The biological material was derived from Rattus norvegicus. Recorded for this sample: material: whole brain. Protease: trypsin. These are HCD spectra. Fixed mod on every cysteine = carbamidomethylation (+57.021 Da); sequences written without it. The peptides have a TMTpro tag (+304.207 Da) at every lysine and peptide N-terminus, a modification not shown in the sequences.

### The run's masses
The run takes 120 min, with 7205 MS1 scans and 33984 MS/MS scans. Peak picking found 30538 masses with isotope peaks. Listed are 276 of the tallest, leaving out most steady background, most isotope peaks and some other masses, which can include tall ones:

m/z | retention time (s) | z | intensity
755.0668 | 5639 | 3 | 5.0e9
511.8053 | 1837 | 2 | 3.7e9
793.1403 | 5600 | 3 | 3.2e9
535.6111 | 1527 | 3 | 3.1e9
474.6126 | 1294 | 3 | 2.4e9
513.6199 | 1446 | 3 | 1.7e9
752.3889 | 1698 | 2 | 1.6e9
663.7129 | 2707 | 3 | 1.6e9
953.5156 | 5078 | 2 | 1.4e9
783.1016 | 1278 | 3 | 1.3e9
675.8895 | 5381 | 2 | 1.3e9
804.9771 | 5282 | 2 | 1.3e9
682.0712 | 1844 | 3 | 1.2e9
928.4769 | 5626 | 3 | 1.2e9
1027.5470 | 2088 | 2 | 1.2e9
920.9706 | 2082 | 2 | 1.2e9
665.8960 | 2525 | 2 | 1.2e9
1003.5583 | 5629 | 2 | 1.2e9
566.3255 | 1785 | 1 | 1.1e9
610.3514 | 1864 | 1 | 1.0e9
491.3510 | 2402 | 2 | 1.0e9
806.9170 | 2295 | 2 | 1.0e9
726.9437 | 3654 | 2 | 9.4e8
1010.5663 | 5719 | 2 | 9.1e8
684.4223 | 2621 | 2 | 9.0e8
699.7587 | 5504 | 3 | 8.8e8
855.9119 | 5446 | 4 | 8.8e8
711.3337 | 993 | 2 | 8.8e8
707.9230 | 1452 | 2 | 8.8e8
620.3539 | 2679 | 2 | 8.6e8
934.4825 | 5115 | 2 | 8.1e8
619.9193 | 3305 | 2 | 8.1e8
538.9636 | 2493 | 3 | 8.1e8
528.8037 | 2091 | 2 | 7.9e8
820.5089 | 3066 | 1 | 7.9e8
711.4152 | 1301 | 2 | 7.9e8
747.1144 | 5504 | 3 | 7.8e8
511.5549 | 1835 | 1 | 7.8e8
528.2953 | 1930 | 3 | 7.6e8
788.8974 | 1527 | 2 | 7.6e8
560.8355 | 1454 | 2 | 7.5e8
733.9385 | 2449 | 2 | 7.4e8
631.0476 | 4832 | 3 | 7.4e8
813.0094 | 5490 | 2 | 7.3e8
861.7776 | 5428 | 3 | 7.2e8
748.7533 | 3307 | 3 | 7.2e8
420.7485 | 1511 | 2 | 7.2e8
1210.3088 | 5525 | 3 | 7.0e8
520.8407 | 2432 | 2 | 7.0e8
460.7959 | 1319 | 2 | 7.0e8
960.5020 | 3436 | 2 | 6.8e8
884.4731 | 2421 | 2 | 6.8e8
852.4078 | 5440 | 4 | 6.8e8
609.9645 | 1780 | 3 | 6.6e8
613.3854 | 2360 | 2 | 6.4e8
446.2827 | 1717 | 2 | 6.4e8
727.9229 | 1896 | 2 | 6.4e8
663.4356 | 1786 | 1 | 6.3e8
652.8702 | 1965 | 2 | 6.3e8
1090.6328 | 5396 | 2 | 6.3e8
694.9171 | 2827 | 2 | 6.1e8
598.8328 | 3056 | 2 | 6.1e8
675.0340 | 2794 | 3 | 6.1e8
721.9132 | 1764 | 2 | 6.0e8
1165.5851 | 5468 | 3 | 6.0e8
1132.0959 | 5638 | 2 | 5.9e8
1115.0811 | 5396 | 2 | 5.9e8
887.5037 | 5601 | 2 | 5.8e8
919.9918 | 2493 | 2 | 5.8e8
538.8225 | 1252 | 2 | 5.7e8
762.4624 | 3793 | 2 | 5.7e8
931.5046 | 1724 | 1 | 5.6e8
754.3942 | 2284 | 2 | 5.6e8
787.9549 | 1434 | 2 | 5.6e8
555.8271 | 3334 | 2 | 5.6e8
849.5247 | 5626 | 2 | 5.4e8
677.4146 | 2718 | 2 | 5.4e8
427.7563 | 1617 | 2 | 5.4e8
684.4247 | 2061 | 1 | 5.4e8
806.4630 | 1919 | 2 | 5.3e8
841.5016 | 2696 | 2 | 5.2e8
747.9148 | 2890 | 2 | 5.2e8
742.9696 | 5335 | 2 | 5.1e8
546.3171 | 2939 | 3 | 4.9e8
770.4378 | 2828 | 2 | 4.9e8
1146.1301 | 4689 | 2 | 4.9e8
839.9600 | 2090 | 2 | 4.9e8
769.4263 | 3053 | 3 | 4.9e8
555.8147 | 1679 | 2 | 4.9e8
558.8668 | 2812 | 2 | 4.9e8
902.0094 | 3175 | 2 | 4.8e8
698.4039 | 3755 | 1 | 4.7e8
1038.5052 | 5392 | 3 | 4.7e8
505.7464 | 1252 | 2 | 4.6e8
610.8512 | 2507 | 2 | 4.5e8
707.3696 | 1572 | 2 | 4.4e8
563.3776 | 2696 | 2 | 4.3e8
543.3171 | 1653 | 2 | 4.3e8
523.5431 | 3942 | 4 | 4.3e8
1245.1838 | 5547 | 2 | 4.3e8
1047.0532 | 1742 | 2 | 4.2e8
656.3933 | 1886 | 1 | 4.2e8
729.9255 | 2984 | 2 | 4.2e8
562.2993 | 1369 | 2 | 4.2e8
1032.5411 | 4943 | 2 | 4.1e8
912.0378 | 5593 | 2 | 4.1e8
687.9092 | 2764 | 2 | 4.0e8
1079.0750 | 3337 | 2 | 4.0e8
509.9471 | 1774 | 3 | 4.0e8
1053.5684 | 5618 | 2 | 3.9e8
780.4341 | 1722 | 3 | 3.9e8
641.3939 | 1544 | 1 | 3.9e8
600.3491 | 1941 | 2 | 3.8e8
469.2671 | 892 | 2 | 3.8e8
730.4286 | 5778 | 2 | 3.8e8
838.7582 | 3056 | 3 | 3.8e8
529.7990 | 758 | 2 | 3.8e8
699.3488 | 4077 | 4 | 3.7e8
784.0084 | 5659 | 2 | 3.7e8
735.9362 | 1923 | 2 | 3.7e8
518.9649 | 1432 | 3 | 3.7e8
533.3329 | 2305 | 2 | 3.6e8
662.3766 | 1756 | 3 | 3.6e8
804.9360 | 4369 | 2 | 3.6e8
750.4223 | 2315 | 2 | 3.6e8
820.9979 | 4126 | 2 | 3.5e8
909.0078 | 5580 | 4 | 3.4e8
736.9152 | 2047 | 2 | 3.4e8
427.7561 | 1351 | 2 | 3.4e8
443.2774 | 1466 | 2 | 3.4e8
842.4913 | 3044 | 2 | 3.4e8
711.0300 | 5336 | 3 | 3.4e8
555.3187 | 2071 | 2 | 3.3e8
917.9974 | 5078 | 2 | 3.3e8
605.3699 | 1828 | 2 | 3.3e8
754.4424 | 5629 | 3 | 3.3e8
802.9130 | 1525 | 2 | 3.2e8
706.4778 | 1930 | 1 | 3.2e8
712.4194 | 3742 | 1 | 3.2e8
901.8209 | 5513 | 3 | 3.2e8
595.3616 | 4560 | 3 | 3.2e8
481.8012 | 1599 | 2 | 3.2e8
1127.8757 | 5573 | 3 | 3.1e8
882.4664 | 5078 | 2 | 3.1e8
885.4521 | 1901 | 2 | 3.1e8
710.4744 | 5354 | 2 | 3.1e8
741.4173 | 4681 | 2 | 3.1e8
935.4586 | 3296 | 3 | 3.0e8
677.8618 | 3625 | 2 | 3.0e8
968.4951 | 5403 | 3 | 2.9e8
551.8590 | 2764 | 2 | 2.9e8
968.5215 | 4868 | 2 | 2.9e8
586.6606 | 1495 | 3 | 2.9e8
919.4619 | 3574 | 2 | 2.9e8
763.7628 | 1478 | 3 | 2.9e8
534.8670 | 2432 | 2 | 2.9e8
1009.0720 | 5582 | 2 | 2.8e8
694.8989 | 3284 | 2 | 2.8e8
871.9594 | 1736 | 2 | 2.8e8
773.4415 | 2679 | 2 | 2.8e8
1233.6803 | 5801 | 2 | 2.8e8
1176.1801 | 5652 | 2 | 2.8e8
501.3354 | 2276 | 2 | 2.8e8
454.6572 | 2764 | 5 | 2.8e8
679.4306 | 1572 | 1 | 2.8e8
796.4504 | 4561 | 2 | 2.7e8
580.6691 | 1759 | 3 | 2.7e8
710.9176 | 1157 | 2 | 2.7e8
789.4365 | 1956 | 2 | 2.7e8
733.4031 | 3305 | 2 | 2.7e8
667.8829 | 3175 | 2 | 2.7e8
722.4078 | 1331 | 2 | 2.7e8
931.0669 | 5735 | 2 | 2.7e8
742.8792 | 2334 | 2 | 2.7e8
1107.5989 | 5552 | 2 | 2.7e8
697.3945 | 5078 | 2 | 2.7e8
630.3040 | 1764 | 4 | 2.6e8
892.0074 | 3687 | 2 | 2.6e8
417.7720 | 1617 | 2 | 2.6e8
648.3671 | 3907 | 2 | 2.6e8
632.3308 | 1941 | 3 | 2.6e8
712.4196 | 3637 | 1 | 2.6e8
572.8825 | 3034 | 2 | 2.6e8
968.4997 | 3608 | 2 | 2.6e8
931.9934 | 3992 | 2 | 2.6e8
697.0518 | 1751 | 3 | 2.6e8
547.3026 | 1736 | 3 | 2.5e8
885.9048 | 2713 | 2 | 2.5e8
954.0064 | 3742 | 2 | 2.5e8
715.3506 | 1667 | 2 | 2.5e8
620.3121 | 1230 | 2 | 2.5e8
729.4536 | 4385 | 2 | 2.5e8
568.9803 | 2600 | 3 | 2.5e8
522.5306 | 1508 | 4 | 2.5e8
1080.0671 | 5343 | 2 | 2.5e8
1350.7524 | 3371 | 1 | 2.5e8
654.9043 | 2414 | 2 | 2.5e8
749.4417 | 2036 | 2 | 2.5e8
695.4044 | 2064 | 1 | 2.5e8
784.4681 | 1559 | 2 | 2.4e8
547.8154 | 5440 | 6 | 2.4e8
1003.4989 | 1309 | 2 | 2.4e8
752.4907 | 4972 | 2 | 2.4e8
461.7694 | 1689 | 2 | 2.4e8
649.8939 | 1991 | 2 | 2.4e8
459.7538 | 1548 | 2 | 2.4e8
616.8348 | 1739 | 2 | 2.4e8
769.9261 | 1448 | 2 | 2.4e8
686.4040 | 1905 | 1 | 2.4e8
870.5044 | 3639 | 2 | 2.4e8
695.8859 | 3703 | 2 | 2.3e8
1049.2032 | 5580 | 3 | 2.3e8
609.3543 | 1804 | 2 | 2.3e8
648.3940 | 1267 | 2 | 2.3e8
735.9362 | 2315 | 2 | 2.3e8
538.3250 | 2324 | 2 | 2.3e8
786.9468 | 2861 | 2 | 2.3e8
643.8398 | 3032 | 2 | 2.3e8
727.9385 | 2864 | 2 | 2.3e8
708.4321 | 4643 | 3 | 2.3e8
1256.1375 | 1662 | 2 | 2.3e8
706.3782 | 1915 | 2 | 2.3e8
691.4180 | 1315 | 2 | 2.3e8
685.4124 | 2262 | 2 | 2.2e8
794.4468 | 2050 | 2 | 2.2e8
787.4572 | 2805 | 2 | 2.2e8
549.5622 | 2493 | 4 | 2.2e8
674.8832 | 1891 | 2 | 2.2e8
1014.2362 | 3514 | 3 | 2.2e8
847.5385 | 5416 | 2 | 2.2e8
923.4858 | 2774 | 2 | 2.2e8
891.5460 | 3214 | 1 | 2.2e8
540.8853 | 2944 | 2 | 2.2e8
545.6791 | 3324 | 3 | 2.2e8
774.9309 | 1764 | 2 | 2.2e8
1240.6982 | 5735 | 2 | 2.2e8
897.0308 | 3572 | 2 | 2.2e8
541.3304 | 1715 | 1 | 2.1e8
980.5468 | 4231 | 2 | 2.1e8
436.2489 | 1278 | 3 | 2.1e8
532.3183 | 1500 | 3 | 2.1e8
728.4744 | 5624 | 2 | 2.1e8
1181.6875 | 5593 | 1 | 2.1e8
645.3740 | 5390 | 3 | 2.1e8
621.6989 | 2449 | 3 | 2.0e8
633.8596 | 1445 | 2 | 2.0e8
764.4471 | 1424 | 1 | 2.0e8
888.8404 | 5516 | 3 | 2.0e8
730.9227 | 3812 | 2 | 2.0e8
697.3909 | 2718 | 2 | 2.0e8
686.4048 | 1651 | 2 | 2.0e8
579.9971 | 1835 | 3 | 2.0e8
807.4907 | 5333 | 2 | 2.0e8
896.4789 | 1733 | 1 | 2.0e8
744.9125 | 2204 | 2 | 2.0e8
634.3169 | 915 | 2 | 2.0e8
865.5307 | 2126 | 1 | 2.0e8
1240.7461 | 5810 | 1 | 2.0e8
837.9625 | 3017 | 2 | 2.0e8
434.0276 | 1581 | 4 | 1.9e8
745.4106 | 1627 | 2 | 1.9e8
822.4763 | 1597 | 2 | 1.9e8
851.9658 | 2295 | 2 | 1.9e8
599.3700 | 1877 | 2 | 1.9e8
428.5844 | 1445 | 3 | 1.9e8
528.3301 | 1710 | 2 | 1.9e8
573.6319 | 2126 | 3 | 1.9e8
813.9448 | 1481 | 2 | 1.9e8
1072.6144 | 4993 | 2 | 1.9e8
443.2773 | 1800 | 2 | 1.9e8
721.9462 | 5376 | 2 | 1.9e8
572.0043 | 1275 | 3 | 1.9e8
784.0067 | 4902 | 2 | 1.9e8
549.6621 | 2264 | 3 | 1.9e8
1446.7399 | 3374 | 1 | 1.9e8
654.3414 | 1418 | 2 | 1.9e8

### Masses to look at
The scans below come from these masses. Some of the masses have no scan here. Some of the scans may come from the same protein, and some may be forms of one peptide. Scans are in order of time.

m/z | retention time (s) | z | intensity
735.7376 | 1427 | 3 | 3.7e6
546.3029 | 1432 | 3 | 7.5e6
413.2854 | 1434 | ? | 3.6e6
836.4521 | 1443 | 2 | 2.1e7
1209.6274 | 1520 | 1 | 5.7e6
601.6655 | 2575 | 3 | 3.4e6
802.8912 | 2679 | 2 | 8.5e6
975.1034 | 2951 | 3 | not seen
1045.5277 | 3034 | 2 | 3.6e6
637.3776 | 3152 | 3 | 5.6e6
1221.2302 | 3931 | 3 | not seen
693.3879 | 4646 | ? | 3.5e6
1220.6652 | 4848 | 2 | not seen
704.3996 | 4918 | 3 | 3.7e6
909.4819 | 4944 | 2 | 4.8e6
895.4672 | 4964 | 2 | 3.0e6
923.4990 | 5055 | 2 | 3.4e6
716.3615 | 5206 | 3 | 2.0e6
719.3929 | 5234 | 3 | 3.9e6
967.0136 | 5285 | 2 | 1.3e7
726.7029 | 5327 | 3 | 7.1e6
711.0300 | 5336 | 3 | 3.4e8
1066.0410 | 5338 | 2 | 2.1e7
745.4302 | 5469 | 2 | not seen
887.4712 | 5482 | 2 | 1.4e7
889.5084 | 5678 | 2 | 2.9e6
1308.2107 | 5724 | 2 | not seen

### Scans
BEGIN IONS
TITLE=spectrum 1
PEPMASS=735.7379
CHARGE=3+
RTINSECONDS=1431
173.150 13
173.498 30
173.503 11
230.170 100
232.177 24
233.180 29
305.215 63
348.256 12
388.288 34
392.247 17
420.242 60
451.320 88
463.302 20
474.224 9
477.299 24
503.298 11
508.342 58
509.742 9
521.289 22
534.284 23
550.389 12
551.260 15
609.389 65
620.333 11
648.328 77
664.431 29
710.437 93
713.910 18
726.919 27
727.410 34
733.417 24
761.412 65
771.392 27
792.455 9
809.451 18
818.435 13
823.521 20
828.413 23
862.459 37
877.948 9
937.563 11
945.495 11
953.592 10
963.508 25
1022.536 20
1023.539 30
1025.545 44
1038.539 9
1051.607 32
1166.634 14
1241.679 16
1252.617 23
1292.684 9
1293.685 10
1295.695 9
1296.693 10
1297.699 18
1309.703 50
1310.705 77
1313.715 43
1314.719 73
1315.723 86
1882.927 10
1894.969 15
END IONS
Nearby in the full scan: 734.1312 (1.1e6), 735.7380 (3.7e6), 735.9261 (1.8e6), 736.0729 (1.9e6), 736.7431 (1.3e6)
First choice: SEKPESCDNVK
Confidence: 90%
What each peak is:
whole tag: 305.22
b1: 392.25
y1: 451.32
b3 2+: 477.30
b2: 521.29
y2: 550.39
y3: 664.43
b8 2+: 771.39
b9 2+: 828.41
b10 2+: 877.95
b3: 953.59
y8: 1252.62

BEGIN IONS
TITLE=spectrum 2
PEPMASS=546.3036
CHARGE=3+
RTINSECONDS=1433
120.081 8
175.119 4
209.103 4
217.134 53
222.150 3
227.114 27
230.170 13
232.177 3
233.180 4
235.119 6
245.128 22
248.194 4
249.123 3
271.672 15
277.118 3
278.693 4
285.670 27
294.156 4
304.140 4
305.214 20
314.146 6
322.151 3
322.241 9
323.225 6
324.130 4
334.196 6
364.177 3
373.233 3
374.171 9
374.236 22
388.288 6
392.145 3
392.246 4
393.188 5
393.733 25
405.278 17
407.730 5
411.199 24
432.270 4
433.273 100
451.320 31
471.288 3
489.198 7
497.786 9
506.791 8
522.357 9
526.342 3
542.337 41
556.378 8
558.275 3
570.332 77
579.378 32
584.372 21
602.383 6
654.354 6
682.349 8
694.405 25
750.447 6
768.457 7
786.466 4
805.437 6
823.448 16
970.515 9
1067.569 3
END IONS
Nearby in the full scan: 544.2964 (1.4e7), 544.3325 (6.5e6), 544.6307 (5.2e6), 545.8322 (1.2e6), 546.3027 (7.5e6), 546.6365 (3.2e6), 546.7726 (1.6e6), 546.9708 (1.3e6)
First choice: QHPFEDGAK
Confidence: 99%
What each peak is:
imm. F: 120.08
int. PF-CO: 217.13
int. HP: 235.12
int. PF: 245.13
int. FE-CO: 249.12
int. FE: 277.12
b2 2+: 285.67
whole tag: 305.21
b3 2+: 334.20
int. PFE: 374.17
int. FED: 392.15
a1: 405.28
b4 2+: 407.73
b1: 433.27
y1: 451.32
int. PFED: 489.20
y2: 522.36
a2: 542.34
b7 2+: 558.28
b2: 570.33
y3: 579.38
y4: 694.41
y5-H2O: 805.44
y5: 823.45
y6: 970.52
y7: 1067.57

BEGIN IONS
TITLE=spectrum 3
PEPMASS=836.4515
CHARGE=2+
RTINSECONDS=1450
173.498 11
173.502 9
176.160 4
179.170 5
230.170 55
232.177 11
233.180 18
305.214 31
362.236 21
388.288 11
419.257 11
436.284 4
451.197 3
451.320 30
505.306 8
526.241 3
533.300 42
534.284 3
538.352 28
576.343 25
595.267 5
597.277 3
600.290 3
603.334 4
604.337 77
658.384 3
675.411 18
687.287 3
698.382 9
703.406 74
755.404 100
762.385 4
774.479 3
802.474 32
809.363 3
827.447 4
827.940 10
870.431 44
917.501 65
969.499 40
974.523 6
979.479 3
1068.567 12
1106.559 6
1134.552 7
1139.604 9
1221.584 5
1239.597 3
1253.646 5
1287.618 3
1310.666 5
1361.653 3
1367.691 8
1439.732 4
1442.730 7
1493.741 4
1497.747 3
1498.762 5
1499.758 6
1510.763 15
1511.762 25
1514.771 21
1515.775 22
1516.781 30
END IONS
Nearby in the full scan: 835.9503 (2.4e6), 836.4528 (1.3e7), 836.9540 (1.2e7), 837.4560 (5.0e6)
First choice: GGNAVVDGCSK
Confidence: 99%
What each peak is:
whole tag: 305.21
b1: 362.24
b2: 419.26
y1: 451.32
a3: 505.31
b3: 533.30
y2: 538.35
a4: 576.34
b4: 604.34
a5: 675.41
y3: 698.38
b5: 703.41
y4: 755.40
a6: 774.48
b6: 802.47
prec-H2O 2+: 827.45
prec-NH3 2+: 827.94
y5: 870.43
b7: 917.50
y6: 969.50
b8: 974.52
y7: 1068.57
a9: 1106.56
b9: 1134.55
y8: 1139.60
b10: 1221.58
y9: 1253.65
y10: 1310.67

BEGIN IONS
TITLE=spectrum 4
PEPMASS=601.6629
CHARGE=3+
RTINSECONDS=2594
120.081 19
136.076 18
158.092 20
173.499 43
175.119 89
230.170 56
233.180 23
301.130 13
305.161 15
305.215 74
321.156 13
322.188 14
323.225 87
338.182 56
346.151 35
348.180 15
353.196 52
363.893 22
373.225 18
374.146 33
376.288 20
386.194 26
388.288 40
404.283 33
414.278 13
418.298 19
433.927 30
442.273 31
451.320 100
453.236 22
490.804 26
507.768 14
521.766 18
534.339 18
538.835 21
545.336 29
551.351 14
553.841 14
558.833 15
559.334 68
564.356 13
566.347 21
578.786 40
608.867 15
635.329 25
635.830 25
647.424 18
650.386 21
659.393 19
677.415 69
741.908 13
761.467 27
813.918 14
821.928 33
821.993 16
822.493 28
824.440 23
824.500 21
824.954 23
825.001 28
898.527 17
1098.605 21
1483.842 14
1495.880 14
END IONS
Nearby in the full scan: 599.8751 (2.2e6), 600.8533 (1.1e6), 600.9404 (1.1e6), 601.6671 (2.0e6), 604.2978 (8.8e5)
First choice: REDAEHNLVLFR
Confidence: 99%
What each peak is:
imm. F: 120.08
y1-NH3: 158.09
y1: 175.12
y2-NH3: 305.16
whole tag: 305.22
y2: 322.19
b3 2+: 353.20
b5 2+: 453.24
b6 2+: 521.77
y4: 534.34
b7 2+: 578.79
b8 2+: 635.33
b8 2+ 13C: 635.83
y5: 647.42
y6: 761.47
y7: 898.53
y9: 1098.61

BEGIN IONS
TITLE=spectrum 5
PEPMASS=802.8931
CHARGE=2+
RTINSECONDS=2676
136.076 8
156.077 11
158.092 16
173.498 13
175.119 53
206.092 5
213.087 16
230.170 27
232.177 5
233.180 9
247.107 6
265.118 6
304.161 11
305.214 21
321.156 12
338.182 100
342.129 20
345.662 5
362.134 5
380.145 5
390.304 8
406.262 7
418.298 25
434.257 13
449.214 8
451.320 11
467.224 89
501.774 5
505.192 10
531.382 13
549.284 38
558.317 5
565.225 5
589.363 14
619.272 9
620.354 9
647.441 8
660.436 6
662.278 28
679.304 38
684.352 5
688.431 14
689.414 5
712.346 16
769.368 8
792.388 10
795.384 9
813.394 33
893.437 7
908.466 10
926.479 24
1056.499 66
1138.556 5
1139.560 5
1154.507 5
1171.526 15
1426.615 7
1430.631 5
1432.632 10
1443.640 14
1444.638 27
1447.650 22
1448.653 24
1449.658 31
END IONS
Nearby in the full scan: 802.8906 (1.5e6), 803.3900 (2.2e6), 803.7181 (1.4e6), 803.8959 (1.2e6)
First choice: EDYTIPDEYR
Confidence: 99%
What each peak is:
imm. Y: 136.08
y1-NH3: 158.09
y1: 175.12
int. PD: 213.09
int. YT-H2O: 247.11
int. YT: 265.12
whole tag: 305.21
y2-NH3: 321.16
y2: 338.18
int. PDE: 342.13
int. DYT-H2O: 362.13
int. DYT: 380.15
a1: 406.26
b1: 434.26
y3-H2O: 449.21
y3: 467.22
int. PDEY: 505.19
b2: 549.28
y4-NH3: 565.23
y5-NH3: 662.28
y5: 679.30
a3: 684.35
b3: 712.35
y6: 792.39
b4-H2O: 795.38
b4: 813.39
y7: 893.44
b5-H2O: 908.47
b5: 926.48
y8: 1056.50
b7: 1138.56
b7 13C: 1139.56
y9-NH3: 1154.51
y9: 1171.53

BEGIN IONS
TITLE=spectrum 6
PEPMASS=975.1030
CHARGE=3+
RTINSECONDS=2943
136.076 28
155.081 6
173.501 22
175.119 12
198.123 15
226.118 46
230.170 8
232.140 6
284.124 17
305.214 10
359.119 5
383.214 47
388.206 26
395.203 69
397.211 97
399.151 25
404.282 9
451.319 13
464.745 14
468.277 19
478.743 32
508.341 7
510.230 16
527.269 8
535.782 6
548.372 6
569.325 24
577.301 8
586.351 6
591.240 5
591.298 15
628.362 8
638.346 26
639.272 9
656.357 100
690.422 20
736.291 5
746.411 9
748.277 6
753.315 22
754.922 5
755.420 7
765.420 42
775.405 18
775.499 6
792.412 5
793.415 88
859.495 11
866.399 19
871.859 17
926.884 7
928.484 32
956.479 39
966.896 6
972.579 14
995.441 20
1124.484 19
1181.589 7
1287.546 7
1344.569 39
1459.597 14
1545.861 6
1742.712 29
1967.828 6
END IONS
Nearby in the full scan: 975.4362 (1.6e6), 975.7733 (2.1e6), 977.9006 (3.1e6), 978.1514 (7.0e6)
First choice: YTSHYPQPGEDGYEEINEDYGR
Confidence: 99%
What each peak is:
imm. Y: 136.08
int. PG: 155.08
y1: 175.12
int. PQ-CO: 198.12
int. PQ: 226.12
y2: 232.14
int. PGE: 284.12
whole tag: 305.21
int. NED: 359.12
b4-H2O 2+: 388.21
y3: 395.20
b4 2+: 397.21
int. PGED: 399.15
b1: 468.28
b5 2+: 478.74
y4: 510.23
b6 2+: 527.27
b2: 569.33
b7 2+: 591.30
a3: 628.36
b3-H2O: 638.35
y5: 639.27
b3: 656.36
y6-NH3: 736.29
y6: 753.32
a4: 765.42
b4-H2O: 775.41
b4: 793.42
y7: 866.40
y15 2+: 871.86
y16-H2O 2+: 926.88
a5: 928.48
b5: 956.48
y8: 995.44
y9: 1124.48
b7: 1181.59
y10: 1287.55
y11: 1344.57
y12: 1459.60
y15: 1742.71
y17: 1967.83

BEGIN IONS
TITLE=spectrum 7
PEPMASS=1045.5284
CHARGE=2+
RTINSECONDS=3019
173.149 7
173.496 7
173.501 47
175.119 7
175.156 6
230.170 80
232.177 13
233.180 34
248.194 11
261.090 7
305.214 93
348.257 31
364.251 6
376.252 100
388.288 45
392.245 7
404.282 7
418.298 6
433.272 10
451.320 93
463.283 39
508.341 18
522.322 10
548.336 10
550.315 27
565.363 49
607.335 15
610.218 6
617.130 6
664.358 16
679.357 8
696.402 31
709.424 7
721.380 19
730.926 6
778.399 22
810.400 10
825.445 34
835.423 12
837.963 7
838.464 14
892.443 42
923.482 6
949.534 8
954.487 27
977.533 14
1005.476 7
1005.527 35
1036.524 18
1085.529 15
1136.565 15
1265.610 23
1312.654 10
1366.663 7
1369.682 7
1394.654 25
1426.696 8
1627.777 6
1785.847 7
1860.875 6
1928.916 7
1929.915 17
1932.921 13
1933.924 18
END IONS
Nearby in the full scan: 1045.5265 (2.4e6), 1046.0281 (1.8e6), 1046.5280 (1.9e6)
First choice: ASSGGGGGGLMEEMNK
Confidence: 99%
What each peak is:
int. ME: 261.09
whole tag: 305.21
a1: 348.26
b1: 376.25
y1: 451.32
b2: 463.28
a3: 522.32
y2-NH3: 548.34
b3: 550.32
y2: 565.36
b4: 607.34
b5: 664.36
y3: 696.40
b6: 721.38
b7: 778.40
y4: 825.45
b8: 835.42
b9: 892.44
y5: 954.49
a10: 977.53
b10: 1005.53
prec-H2O 2+: 1036.52
y6: 1085.53
b11: 1136.57
b12: 1265.61
y9: 1312.65
a13: 1366.66
y10: 1369.68
b13: 1394.65
y11: 1426.70
y14: 1627.78

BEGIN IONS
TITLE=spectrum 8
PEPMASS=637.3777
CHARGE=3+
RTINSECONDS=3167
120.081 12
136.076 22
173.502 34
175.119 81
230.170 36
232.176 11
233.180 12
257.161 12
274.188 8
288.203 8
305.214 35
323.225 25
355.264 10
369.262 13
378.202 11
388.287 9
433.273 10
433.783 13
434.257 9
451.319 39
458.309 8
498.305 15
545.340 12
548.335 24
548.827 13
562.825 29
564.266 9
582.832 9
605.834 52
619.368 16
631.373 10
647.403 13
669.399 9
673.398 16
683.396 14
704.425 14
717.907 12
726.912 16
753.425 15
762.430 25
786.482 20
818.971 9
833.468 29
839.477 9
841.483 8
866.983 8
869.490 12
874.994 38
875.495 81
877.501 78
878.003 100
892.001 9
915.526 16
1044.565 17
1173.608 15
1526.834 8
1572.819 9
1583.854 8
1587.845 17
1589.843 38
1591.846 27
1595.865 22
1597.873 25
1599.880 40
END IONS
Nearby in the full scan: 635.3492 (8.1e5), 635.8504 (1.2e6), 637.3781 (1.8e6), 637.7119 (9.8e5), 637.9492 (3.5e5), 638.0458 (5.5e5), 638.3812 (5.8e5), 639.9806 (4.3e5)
First choice: KEEELQSALVR
Confidence: 99%
What each peak is:
y1: 175.12
y2-NH3: 257.16
y2: 274.19
whole tag: 305.21
b1 2+: 369.26
b2 2+: 433.78
y4: 458.31
b3 2+: 498.31
y5: 545.34
b4 2+: 562.83
b5 2+: 619.37
prec-H2O 3+: 631.37
y6: 673.40
b6 2+: 683.40
b7-H2O 2+: 717.91
b7 2+: 726.91
b8-H2O 2+: 753.43
b8 2+: 762.43
y7: 786.48
b9 2+: 818.97
y8: 915.53
y9: 1044.57
y10: 1173.61

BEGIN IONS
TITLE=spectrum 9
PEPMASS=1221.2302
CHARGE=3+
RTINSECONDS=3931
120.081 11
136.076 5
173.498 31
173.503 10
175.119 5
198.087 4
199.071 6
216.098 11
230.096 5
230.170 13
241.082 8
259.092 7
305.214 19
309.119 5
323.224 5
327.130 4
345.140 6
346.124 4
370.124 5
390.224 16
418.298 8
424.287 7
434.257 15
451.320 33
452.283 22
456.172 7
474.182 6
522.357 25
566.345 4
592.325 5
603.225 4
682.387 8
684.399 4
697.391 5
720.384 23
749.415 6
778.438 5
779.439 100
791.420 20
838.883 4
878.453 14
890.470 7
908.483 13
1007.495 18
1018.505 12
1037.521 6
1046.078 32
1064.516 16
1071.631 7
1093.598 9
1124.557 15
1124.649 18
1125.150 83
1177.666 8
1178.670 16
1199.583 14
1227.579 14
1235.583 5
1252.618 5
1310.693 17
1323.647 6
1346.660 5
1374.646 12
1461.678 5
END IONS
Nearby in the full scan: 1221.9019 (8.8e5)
First choice: EGTQASEGYFSQSQEEEFAQSEEPCAK
Confidence: 99%
What each peak is:
imm. F: 120.08
imm. Y: 136.08
int. SQ-H2O: 198.09
int. SQ: 216.10
int. EE-H2O: 241.08
int. EE: 259.09
whole tag: 305.21
int. SQE-H2O: 327.13
int. SQE: 345.14
int. SEE: 346.12
y4 2+: 390.22
b1: 434.26
y1: 451.32
int. SQEE: 474.18
y2: 522.36
b3: 592.33
y3: 682.39
b4: 720.38
y4: 779.44
b5: 791.42
b6: 878.45
y5-H2O: 890.47
y5: 908.48
b7: 1007.50
y6: 1037.52
b8: 1064.52
y7: 1124.56
a9: 1199.58
b9: 1227.58
y8-NH3: 1235.58
y8: 1252.62
y9: 1323.65
a10: 1346.66
b10: 1374.65
b11: 1461.68

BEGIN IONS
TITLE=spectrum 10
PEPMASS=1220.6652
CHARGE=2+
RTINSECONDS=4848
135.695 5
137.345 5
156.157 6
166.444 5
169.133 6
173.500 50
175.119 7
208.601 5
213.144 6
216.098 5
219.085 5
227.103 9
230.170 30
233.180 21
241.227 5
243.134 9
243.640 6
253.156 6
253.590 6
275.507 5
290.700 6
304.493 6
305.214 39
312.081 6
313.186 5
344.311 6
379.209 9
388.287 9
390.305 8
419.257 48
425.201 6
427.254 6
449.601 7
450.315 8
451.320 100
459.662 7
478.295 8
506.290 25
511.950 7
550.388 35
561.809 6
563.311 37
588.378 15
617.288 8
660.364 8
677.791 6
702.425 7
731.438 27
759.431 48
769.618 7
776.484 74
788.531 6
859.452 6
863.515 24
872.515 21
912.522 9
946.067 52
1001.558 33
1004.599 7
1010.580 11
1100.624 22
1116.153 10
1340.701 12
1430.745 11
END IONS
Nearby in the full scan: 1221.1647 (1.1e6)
First choice: NSGPVLEVNTDFSPEVK
Confidence: 99%
What each peak is:
int. NT: 216.10
int. PE: 227.10
int. LE: 243.13
whole tag: 305.21
b1: 419.26
y1: 451.32
a2: 478.30
b2: 506.29
y2: 550.39
b3: 563.31
b4: 660.36
a5: 731.44
b5: 759.43
y4: 776.48
y5: 863.52
b6: 872.52
b7: 1001.56
y6: 1010.58
b8: 1100.62
y9: 1340.70
b11: 1430.75

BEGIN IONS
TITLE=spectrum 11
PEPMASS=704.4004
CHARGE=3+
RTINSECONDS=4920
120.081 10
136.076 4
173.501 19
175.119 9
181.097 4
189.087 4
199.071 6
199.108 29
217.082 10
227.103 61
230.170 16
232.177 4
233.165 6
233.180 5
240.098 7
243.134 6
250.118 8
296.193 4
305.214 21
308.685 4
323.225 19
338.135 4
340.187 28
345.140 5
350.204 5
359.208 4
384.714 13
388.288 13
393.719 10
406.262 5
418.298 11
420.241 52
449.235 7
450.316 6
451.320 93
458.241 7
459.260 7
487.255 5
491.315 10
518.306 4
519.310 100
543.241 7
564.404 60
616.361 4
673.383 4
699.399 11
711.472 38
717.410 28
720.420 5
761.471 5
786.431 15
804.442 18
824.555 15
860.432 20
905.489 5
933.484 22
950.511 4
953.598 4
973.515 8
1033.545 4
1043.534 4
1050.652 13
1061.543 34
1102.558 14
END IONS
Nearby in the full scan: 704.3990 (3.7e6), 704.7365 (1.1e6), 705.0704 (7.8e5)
First choice: DVPTSEQPELFLK
Confidence: 99%
What each peak is:
imm. F: 120.08
int. PT-H2O: 181.10
int. TS: 189.09
int. SE-H2O: 199.07
int. PT: 199.11
int. SE: 217.08
int. PE: 227.10
int. EL: 243.13
whole tag: 305.21
int. PEL: 340.19
int. SEQ: 345.14
b1: 420.24
y1: 451.32
int. PELF: 487.26
a2: 491.32
b2: 519.31
int. PTSEQ: 543.24
y2: 564.40
b3: 616.36
b4-H2O: 699.40
y3: 711.47
b4: 717.41
b5-H2O: 786.43
b5: 804.44
y4: 824.56
a6: 905.49
b6: 933.48
y5: 953.60
a7: 1033.55
b7-H2O: 1043.53
y6: 1050.65
b7: 1061.54

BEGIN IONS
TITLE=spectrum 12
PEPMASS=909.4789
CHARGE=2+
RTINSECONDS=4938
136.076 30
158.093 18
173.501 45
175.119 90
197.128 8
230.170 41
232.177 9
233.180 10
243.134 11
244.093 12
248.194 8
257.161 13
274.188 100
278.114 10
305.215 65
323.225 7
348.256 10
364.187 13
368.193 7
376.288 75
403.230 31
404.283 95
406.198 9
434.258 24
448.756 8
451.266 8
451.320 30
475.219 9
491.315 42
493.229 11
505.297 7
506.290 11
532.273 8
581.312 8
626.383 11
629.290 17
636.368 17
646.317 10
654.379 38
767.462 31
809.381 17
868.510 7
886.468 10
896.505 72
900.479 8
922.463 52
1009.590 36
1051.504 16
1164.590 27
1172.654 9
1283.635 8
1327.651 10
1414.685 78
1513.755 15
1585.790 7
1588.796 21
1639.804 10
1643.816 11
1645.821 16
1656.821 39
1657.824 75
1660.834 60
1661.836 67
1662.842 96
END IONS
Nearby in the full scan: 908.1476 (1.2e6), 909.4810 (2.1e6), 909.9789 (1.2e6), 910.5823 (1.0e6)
First choice: VSYLEIYNEEVR
Confidence: 99%
What each peak is:
imm. Y: 136.08
y1-NH3: 158.09
y1: 175.12
int. LE: 243.13
int. NE: 244.09
y2-NH3: 257.16
y2: 274.19
int. YN: 278.11
whole tag: 305.22
int. SYL: 364.19
a1: 376.29
y3: 403.23
b1: 404.28
int. YLE: 406.20
b2: 491.32
int. SYLE: 493.23
y4: 532.27
a3: 626.38
y5-NH3: 629.29
b3-H2O: 636.37
y5: 646.32
b3: 654.38
b4: 767.46
y6: 809.38
a5: 868.51
b5: 896.51
prec-H2O 2+: 900.48
y7: 922.46
b6: 1009.59
y8: 1051.50
y9: 1164.59
b7: 1172.65
y10: 1327.65
y11: 1414.69

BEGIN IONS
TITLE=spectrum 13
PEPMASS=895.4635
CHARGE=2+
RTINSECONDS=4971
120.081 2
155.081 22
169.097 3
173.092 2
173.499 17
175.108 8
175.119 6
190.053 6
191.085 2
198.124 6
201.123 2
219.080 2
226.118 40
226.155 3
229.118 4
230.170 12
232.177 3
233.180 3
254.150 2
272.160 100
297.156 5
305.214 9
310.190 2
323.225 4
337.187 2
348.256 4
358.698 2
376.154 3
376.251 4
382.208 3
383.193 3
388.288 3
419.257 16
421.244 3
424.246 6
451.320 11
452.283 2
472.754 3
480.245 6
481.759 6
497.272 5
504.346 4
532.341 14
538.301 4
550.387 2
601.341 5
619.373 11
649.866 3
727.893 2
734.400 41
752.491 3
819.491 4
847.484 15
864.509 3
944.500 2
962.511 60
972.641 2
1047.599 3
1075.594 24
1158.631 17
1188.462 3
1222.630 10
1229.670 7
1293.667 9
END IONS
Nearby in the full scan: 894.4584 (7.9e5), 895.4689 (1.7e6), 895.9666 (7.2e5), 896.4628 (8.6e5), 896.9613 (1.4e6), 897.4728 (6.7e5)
First choice: NLSDIDLM(+15.99)APQPGV
Confidence: 90%
What each peak is:
int. PG: 155.08
int. AP: 169.10
y2: 175.11
int. M(+15.99)A-CO: 191.09
int. PQ-CO: 198.12
int. LS: 201.12
int. M(+15.99)A: 219.08
int. PQ: 226.12
int. DI: 229.12
y3-H2O: 254.15
y3: 272.16
int. APQ: 297.16
whole tag: 305.21
int. DLM(+15.99): 376.15
y4-H2O: 382.21
y4-NH3: 383.19
b1: 419.26
y5-NH3: 480.25
y5: 497.27
a2: 504.35
b2: 532.34
b3: 619.37
b4: 734.40
a5: 819.49
b5: 847.48
b6-H2O: 944.50
b6: 962.51
a7: 1047.60
b7: 1075.59
b8-CH4SO: 1158.63
b8: 1222.63
b9-CH4SO: 1229.67
b9: 1293.67

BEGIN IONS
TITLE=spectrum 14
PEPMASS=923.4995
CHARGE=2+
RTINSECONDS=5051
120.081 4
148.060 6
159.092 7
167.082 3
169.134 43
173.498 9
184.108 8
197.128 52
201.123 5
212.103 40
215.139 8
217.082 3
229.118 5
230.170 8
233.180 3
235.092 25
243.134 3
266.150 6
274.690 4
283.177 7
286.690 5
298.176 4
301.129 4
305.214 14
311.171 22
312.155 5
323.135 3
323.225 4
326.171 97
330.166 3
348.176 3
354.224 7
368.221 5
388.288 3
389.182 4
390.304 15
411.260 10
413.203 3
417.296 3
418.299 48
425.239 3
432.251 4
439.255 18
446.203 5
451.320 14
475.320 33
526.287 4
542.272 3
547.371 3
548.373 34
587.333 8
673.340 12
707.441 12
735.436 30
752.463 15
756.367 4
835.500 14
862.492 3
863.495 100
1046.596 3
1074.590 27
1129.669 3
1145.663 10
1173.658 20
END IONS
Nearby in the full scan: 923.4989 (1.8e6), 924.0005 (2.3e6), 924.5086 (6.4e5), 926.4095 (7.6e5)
First choice: IGPYQPNVPVEISE
Confidence: 99%
What each peak is:
y1: 148.06
y2-H2O: 217.08
y2: 235.09
whole tag: 305.21
int. PNV: 311.17
int. PVE: 326.17
y3-H2O: 330.17
y3: 348.18
int. PYQ: 389.18
a1: 390.30
b1: 418.30
int. VPVE: 425.24
int. PVEI: 439.26
int. GPYQ: 446.20
b2: 475.32
int. PVEIS: 526.29
y6: 673.34
a4: 707.44
b4: 735.44
a5: 835.50
b5: 863.50
a7: 1046.60
b7: 1074.59
a8: 1145.66
b8: 1173.66

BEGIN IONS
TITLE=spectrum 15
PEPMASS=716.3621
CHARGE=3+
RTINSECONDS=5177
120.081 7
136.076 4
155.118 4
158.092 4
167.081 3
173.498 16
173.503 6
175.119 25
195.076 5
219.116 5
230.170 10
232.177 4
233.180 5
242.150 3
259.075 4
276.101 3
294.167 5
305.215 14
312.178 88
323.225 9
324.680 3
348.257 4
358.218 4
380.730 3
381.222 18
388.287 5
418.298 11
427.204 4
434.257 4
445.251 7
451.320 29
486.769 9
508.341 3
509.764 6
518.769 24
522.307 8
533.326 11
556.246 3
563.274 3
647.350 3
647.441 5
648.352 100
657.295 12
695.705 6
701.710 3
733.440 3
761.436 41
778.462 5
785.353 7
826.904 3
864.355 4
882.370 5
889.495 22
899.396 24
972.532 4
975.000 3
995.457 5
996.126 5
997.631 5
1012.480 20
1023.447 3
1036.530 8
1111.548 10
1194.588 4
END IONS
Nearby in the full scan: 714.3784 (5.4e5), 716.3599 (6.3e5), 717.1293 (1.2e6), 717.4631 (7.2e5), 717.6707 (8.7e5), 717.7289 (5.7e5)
First choice: IDDLQM(+15.99)VLNQTEDHR
Confidence: 99%
What each peak is:
y1-NH3: 158.09
y1: 175.12
int. LQ: 242.15
int. QM(+15.99): 276.10
y2-H2O: 294.17
whole tag: 305.22
y2: 312.18
b1: 418.30
y3: 427.20
b2: 533.33
y4: 556.25
b3: 648.35
y5: 657.30
a4: 733.44
b4: 761.44
y6: 785.35
y7-NH3: 882.37
b5: 889.50
y7: 899.40
b6-CH4SO: 972.53
y8-NH3: 995.46
y8: 1012.48
b6: 1036.53
y9: 1111.55
y10-CH4SO: 1194.59

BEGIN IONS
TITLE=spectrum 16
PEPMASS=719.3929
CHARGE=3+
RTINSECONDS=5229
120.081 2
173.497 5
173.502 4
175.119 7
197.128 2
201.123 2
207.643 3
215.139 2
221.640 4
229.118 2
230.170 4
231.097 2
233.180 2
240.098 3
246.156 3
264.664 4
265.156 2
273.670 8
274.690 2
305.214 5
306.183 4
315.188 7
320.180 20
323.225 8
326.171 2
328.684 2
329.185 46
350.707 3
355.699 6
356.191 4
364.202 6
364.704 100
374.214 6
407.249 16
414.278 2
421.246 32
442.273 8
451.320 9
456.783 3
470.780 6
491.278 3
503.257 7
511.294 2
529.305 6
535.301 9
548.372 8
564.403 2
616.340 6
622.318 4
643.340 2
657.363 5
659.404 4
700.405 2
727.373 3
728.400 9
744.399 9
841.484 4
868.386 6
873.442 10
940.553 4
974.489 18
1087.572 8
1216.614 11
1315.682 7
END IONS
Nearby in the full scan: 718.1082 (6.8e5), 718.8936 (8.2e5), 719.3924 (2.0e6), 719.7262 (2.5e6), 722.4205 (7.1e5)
First choice: HSQALVELTEQLEQAR
Confidence: 99%
What each peak is:
y1: 175.12
int. LT-H2O: 197.13
int. VE-CO: 201.12
int. LT: 215.14
b1 2+: 221.64
int. VE: 229.12
int. TE: 231.10
y2: 246.16
b2 2+: 265.16
whole tag: 305.21
b3-H2O 2+: 320.18
b3 2+: 329.19
b4-H2O 2+: 355.70
b4-NH3 2+: 356.19
b4 2+: 364.70
y3: 374.21
a1: 414.28
b5 2+: 421.25
b1: 442.27
b6 2+: 470.78
y4: 503.26
b2-H2O: 511.29
b2: 529.31
b7 2+: 535.30
y5: 616.34
b3: 657.36
a4: 700.41
y6-NH3: 727.37
b4: 728.40
y6: 744.40
b5: 841.48
y7: 873.44
b6: 940.55
y8: 974.49
y9: 1087.57
y10: 1216.61
y11: 1315.68

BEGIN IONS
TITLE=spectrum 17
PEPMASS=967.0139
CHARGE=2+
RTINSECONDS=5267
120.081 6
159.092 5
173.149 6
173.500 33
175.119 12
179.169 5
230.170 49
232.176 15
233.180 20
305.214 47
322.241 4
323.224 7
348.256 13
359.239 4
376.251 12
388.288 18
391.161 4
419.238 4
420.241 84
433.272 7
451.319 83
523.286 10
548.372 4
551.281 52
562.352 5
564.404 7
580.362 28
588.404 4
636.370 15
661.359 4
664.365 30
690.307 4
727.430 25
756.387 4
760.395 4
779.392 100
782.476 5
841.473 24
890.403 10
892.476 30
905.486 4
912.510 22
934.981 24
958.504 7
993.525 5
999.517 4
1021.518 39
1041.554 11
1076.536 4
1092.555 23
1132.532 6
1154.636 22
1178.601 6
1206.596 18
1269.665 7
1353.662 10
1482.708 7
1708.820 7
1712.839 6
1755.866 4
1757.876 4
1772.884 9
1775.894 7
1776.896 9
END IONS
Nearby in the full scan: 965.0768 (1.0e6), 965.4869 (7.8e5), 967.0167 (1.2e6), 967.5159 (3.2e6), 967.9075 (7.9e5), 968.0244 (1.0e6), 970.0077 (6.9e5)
First choice: DMIDLEANFEK
Confidence: 99%
What each peak is:
imm. F: 120.08
whole tag: 305.21
int. NFE: 391.16
b1: 420.24
y1: 451.32
a2: 523.29
b2: 551.28
y2-H2O: 562.35
y2: 580.36
a3: 636.37
b3: 664.37
y3: 727.43
b4: 779.39
y4: 841.47
b5: 892.48
y5: 912.51
prec-NH3 2+: 958.50
a6: 993.53
b6: 1021.52
y6: 1041.55
b7: 1092.56
y7: 1154.64
a8: 1178.60
b8: 1206.60
y8: 1269.67
b9: 1353.66
b10: 1482.71

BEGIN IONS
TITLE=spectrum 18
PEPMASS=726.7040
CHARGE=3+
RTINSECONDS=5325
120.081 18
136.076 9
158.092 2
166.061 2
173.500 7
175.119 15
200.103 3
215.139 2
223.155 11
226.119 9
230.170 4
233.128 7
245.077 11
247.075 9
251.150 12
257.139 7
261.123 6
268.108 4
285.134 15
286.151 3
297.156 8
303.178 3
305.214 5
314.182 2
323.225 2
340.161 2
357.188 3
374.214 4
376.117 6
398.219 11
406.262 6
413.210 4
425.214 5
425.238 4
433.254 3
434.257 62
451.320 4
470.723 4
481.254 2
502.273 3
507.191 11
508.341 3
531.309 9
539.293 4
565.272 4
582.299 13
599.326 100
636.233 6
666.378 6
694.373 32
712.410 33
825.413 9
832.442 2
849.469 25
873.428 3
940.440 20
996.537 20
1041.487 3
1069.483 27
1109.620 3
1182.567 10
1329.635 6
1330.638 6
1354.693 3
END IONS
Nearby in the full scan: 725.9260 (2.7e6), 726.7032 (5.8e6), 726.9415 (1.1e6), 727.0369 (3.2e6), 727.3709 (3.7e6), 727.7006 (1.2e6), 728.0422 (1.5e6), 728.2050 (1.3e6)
First choice: EPYMDEIFHLPQAQR
Confidence: 99%
What each peak is:
imm. F: 120.08
imm. Y: 136.08
y1-NH3: 158.09
y1: 175.12
int. QA: 200.10
int. HL-CO: 223.16
int. PQ: 226.12
int. PY-CO: 233.13
int. DE: 245.08
int. MD: 247.08
int. HL: 251.15
int. FH-CO: 257.14
int. PY: 261.12
int. FH: 285.13
y2-NH3: 286.15
int. PQA: 297.16
y2: 303.18
whole tag: 305.21
y3-NH3: 357.19
y3: 374.21
int. MDE: 376.12
int. IFH: 398.22
a1: 406.26
int. PQAQ: 425.21
y7 2+: 425.24
b1: 434.26
y4: 502.27
int. PYMD: 507.19
b2: 531.31
y5-NH3: 582.30
y5: 599.33
int. PYMDE: 636.23
a3: 666.38
b3: 694.37
y6: 712.41
b4: 825.41
y7-NH3: 832.44
y7: 849.47
b5: 940.44
y8: 996.54
a6: 1041.49
b6: 1069.48
y9: 1109.62
b7: 1182.57
b8: 1329.64
b8 13C: 1330.64

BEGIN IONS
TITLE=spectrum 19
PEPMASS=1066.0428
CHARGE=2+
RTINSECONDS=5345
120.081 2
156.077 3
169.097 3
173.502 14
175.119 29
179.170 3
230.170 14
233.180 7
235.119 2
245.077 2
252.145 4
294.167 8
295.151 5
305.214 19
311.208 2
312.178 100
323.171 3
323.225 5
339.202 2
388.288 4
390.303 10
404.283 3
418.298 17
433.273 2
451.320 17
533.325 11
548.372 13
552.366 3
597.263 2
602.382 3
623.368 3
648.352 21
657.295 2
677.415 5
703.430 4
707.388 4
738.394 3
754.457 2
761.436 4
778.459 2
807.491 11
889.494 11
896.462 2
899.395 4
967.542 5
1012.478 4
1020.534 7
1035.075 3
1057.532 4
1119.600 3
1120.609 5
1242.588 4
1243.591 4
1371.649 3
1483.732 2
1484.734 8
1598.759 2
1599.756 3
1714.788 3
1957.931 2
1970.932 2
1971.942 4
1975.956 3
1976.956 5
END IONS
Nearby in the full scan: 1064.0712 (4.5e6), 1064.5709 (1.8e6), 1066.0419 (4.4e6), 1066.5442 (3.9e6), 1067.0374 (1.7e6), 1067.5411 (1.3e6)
Compared with scan 15, the neutral mass is about 15.99 Da lighter. Recurring here: that scan's b3, b4, b5, y1, y2, y5, y7 and y8. Moved by the same mass: scan 15's b6 to 1020.53.
First choice: IDDLQMVLNQTEDHR
Confidence: 99%
What each peak is:
y1: 175.12
int. ED: 245.08
y2-H2O: 294.17
y2-NH3: 295.15
whole tag: 305.21
y2: 312.18
a1: 390.30
b1: 418.30
b2: 533.33
b3: 648.35
y5: 657.30
b4: 761.44
b5: 889.49
y7: 899.40
y8: 1012.48
b6: 1020.53
prec-NH3 2+: 1057.53
b7: 1119.60
y10: 1242.59
y10 13C: 1243.59
y12: 1483.73
y13: 1598.76
y13 13C: 1599.76

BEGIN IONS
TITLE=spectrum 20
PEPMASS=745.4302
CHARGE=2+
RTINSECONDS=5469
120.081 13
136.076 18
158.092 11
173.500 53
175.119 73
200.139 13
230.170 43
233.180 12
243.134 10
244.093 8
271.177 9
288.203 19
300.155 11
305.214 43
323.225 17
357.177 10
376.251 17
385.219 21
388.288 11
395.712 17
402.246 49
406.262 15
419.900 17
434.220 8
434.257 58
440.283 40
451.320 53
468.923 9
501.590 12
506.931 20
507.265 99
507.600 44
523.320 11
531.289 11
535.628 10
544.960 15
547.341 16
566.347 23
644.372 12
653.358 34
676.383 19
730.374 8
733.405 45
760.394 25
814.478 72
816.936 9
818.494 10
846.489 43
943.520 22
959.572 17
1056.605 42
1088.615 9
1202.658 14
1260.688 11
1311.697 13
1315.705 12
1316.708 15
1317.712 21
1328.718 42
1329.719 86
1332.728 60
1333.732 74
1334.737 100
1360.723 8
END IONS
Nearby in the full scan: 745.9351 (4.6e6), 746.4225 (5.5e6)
First choice: EIEGLLENIR
Confidence: 99%
What each peak is:
y1-NH3: 158.09
y1: 175.12
y2-NH3: 271.18
y2: 288.20
int. IEG: 300.16
whole tag: 305.21
int. LEN: 357.18
y3-NH3: 385.22
y3: 402.25
a1: 406.26
b1: 434.26
y4: 531.29
b2: 547.34
y5: 644.37
b3: 676.38
b4: 733.41
y7: 814.48
a5: 818.49
b5: 846.49
y8: 943.52
b6: 959.57
y9: 1056.61
b7: 1088.62
b8: 1202.66

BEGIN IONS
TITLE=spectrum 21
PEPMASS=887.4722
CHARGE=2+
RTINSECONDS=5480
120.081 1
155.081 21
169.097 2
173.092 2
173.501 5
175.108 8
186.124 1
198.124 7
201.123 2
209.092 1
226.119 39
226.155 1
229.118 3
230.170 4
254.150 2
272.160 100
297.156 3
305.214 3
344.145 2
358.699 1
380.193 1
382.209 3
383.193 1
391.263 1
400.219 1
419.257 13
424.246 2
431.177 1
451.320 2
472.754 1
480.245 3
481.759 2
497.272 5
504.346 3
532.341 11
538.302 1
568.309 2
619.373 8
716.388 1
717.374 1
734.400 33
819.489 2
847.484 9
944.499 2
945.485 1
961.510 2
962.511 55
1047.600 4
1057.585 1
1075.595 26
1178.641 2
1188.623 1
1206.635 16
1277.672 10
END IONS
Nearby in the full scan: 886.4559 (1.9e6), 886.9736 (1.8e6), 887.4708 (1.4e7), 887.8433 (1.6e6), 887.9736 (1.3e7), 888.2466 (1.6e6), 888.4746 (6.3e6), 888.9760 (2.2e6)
Against scan 13, this peptide measures about 15.98 Da lighter. The peaks in common include that scan's b3, b4, b5, b6, b7, y2, y3 and y5. Moved by the same mass: scan 13's b8 to 1206.64, b9 to 1277.67.
First choice: NLSDIDLMAPQPGV
Confidence: 99%
What each peak is:
int. PG: 155.08
int. AP: 169.10
y2: 175.11
int. PQ-CO: 198.12
int. LS: 201.12
int. PQ: 226.12
int. DI: 229.12
y3-H2O: 254.15
y3: 272.16
int. APQ: 297.16
whole tag: 305.21
int. DID: 344.15
int. PQPG: 380.19
y4-H2O: 382.21
y4-NH3: 383.19
a1: 391.26
y4: 400.22
b1: 419.26
int. SDID: 431.18
y5-NH3: 480.25
y5: 497.27
a2: 504.35
b2: 532.34
y6: 568.31
b3: 619.37
b4-H2O: 716.39
b4-NH3: 717.37
b4: 734.40
a5: 819.49
b5: 847.48
b6-H2O: 944.50
b6-NH3: 945.49
b6: 962.51
a7: 1047.60
b7-H2O: 1057.59
b7: 1075.60
a8: 1178.64
b8-H2O: 1188.62
b8: 1206.64
b9: 1277.67

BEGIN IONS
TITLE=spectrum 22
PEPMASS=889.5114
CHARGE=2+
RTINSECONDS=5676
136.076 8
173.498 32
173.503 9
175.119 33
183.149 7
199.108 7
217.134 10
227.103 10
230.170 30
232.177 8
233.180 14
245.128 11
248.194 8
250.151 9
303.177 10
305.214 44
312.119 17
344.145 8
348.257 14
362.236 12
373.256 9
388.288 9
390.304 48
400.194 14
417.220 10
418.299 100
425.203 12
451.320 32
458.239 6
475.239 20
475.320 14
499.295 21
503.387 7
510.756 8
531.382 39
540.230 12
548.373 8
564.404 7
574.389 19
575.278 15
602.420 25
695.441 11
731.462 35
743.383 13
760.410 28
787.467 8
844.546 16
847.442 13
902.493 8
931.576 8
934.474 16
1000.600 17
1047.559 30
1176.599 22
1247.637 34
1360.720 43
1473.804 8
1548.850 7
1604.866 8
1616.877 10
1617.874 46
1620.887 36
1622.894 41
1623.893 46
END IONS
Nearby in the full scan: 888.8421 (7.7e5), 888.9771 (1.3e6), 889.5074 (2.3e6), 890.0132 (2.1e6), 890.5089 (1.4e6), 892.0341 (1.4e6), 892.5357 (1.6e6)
First choice: LLAELSSPFVNQR
Confidence: 99%
What each peak is:
y1: 175.12
int. PF-CO: 217.13
int. PF: 245.13
y2: 303.18
whole tag: 305.21
a1: 390.30
y3-NH3: 400.19
y3: 417.22
b1: 418.30
int. PFVN: 458.24
a2: 503.39
b2: 531.38
b3: 602.42
b4: 731.46
y6-NH3: 743.38
y6: 760.41
b5: 844.55
y7: 847.44
b6: 931.58
y8: 934.47
b7-H2O: 1000.60
y9: 1047.56
y10: 1176.60
y11: 1247.64
y12: 1360.72

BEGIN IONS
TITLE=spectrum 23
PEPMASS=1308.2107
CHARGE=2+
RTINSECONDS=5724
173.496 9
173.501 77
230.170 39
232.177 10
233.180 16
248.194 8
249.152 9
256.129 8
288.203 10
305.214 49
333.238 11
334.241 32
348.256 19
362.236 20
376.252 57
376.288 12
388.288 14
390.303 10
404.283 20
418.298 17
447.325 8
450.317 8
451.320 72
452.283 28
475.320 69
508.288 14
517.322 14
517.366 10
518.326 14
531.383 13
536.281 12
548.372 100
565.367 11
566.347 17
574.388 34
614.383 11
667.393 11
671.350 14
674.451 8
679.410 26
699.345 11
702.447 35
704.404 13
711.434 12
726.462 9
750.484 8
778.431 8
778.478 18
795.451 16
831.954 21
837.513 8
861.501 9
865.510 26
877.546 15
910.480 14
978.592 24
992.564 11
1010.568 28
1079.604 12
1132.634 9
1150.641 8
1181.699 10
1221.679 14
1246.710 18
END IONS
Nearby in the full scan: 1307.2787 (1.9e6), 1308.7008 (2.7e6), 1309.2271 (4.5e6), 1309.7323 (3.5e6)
First choice: AVVQYLVEEGAEIDQTDK
Confidence: 99%
What each peak is:
whole tag: 305.21
a1: 348.26
b1: 376.25
a2: 447.33
y1: 451.32
b2: 475.32
y2: 566.35
b3: 574.39
y3: 667.39
a4: 674.45
b4: 702.45
y4-NH3: 778.43
y4: 795.45
a5: 837.51
b5: 865.51
y5: 910.48
b6: 978.59

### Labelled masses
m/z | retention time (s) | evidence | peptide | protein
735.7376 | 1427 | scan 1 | SEKPESCDNVK | Kif3a
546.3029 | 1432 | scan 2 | QHPFEDGAK | Gak
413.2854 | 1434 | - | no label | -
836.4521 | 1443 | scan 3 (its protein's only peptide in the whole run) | GGNAVVDGCSK | Gclc (rests on one peptide)
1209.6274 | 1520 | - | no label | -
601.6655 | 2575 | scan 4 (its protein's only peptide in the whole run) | REDAEHNLVLFR | Prph (rests on one peptide)
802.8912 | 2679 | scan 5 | EDYTIPDEYR | Matr3
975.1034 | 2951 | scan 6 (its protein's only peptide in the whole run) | YTSHYPQPGEDGYEEINEDYGR | Slc35g2 (rests on one peptide)
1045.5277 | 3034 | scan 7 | ASSGGGGGGLMEEMNK | Evl
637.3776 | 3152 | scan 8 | KEEELQSALVR | Myh14
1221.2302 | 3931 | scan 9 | EGTQASEGYFSQSQEEEFAQSEEPCAK | a variant or close relative of Dbn1
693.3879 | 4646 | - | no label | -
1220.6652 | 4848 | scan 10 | NSGPVLEVNTDFSPEVK | Srrm2
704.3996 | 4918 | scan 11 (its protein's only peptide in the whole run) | DVPTSEQPELFLK | Ppp2r5e (rests on one peptide)
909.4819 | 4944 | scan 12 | VSYLEIYNEEVR | Kif3a
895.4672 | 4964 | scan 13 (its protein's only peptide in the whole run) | NLSDIDLM(+15.99)APQPGV | Tomm6 (rests on one peptide)
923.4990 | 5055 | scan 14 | IGPYQPNVPVEISE | a variant or close relative of Matr3
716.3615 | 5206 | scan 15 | IDDLQM(+15.99)VLNQTEDHR | Atp6v0a1
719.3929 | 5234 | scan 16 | HSQALVELTEQLEQAR | Myh14
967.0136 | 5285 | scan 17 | DMIDLEANFEK | Atp6v0a1
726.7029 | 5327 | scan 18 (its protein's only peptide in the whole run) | EPYMDEIFHLPQAQR | Alg10b (rests on one peptide)
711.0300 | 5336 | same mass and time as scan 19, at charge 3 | IDDLQMVLNQTEDHR | Atp6v0a1
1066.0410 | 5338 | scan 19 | IDDLQMVLNQTEDHR | Atp6v0a1
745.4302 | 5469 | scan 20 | EIEGLLENIR | Kif3a
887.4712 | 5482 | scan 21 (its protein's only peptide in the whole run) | NLSDIDLMAPQPGV | Tomm6 (rests on one peptide)
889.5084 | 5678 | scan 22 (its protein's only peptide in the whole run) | LLAELSSPFVNQR | Tlcd4 (rests on one peptide)
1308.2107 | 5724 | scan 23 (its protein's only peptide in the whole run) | AVVQYLVEEGAEIDQTDK | Tanc1 (rests on one peptide)

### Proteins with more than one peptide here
- Scans 1, 12 and 20: 3 peptides of Kinesin-like protein (Kif3a, A0A8I6AP89). These scans cover residues 6-16, 147-158 and 570-579 of its 720 residues.
- Scans 5 and 14: 2 peptides of Matrin-3 (Matr3, P43244) or of its close relatives.
- Scans 8 and 16: 2 peptides of Myosin heavy chain 14 (Myh14, A0A8I6A9A3). These scans cover residues 1150-1160 and 1263-1278 of its 2041 residues.
- Scans 15, 17 and 19: 2 peptides of V-type proton ATPase 116 kDa subunit a 1 (Atp6v0a1, P25286). These scans cover residues 93-103 and 265-279 of its 838 residues.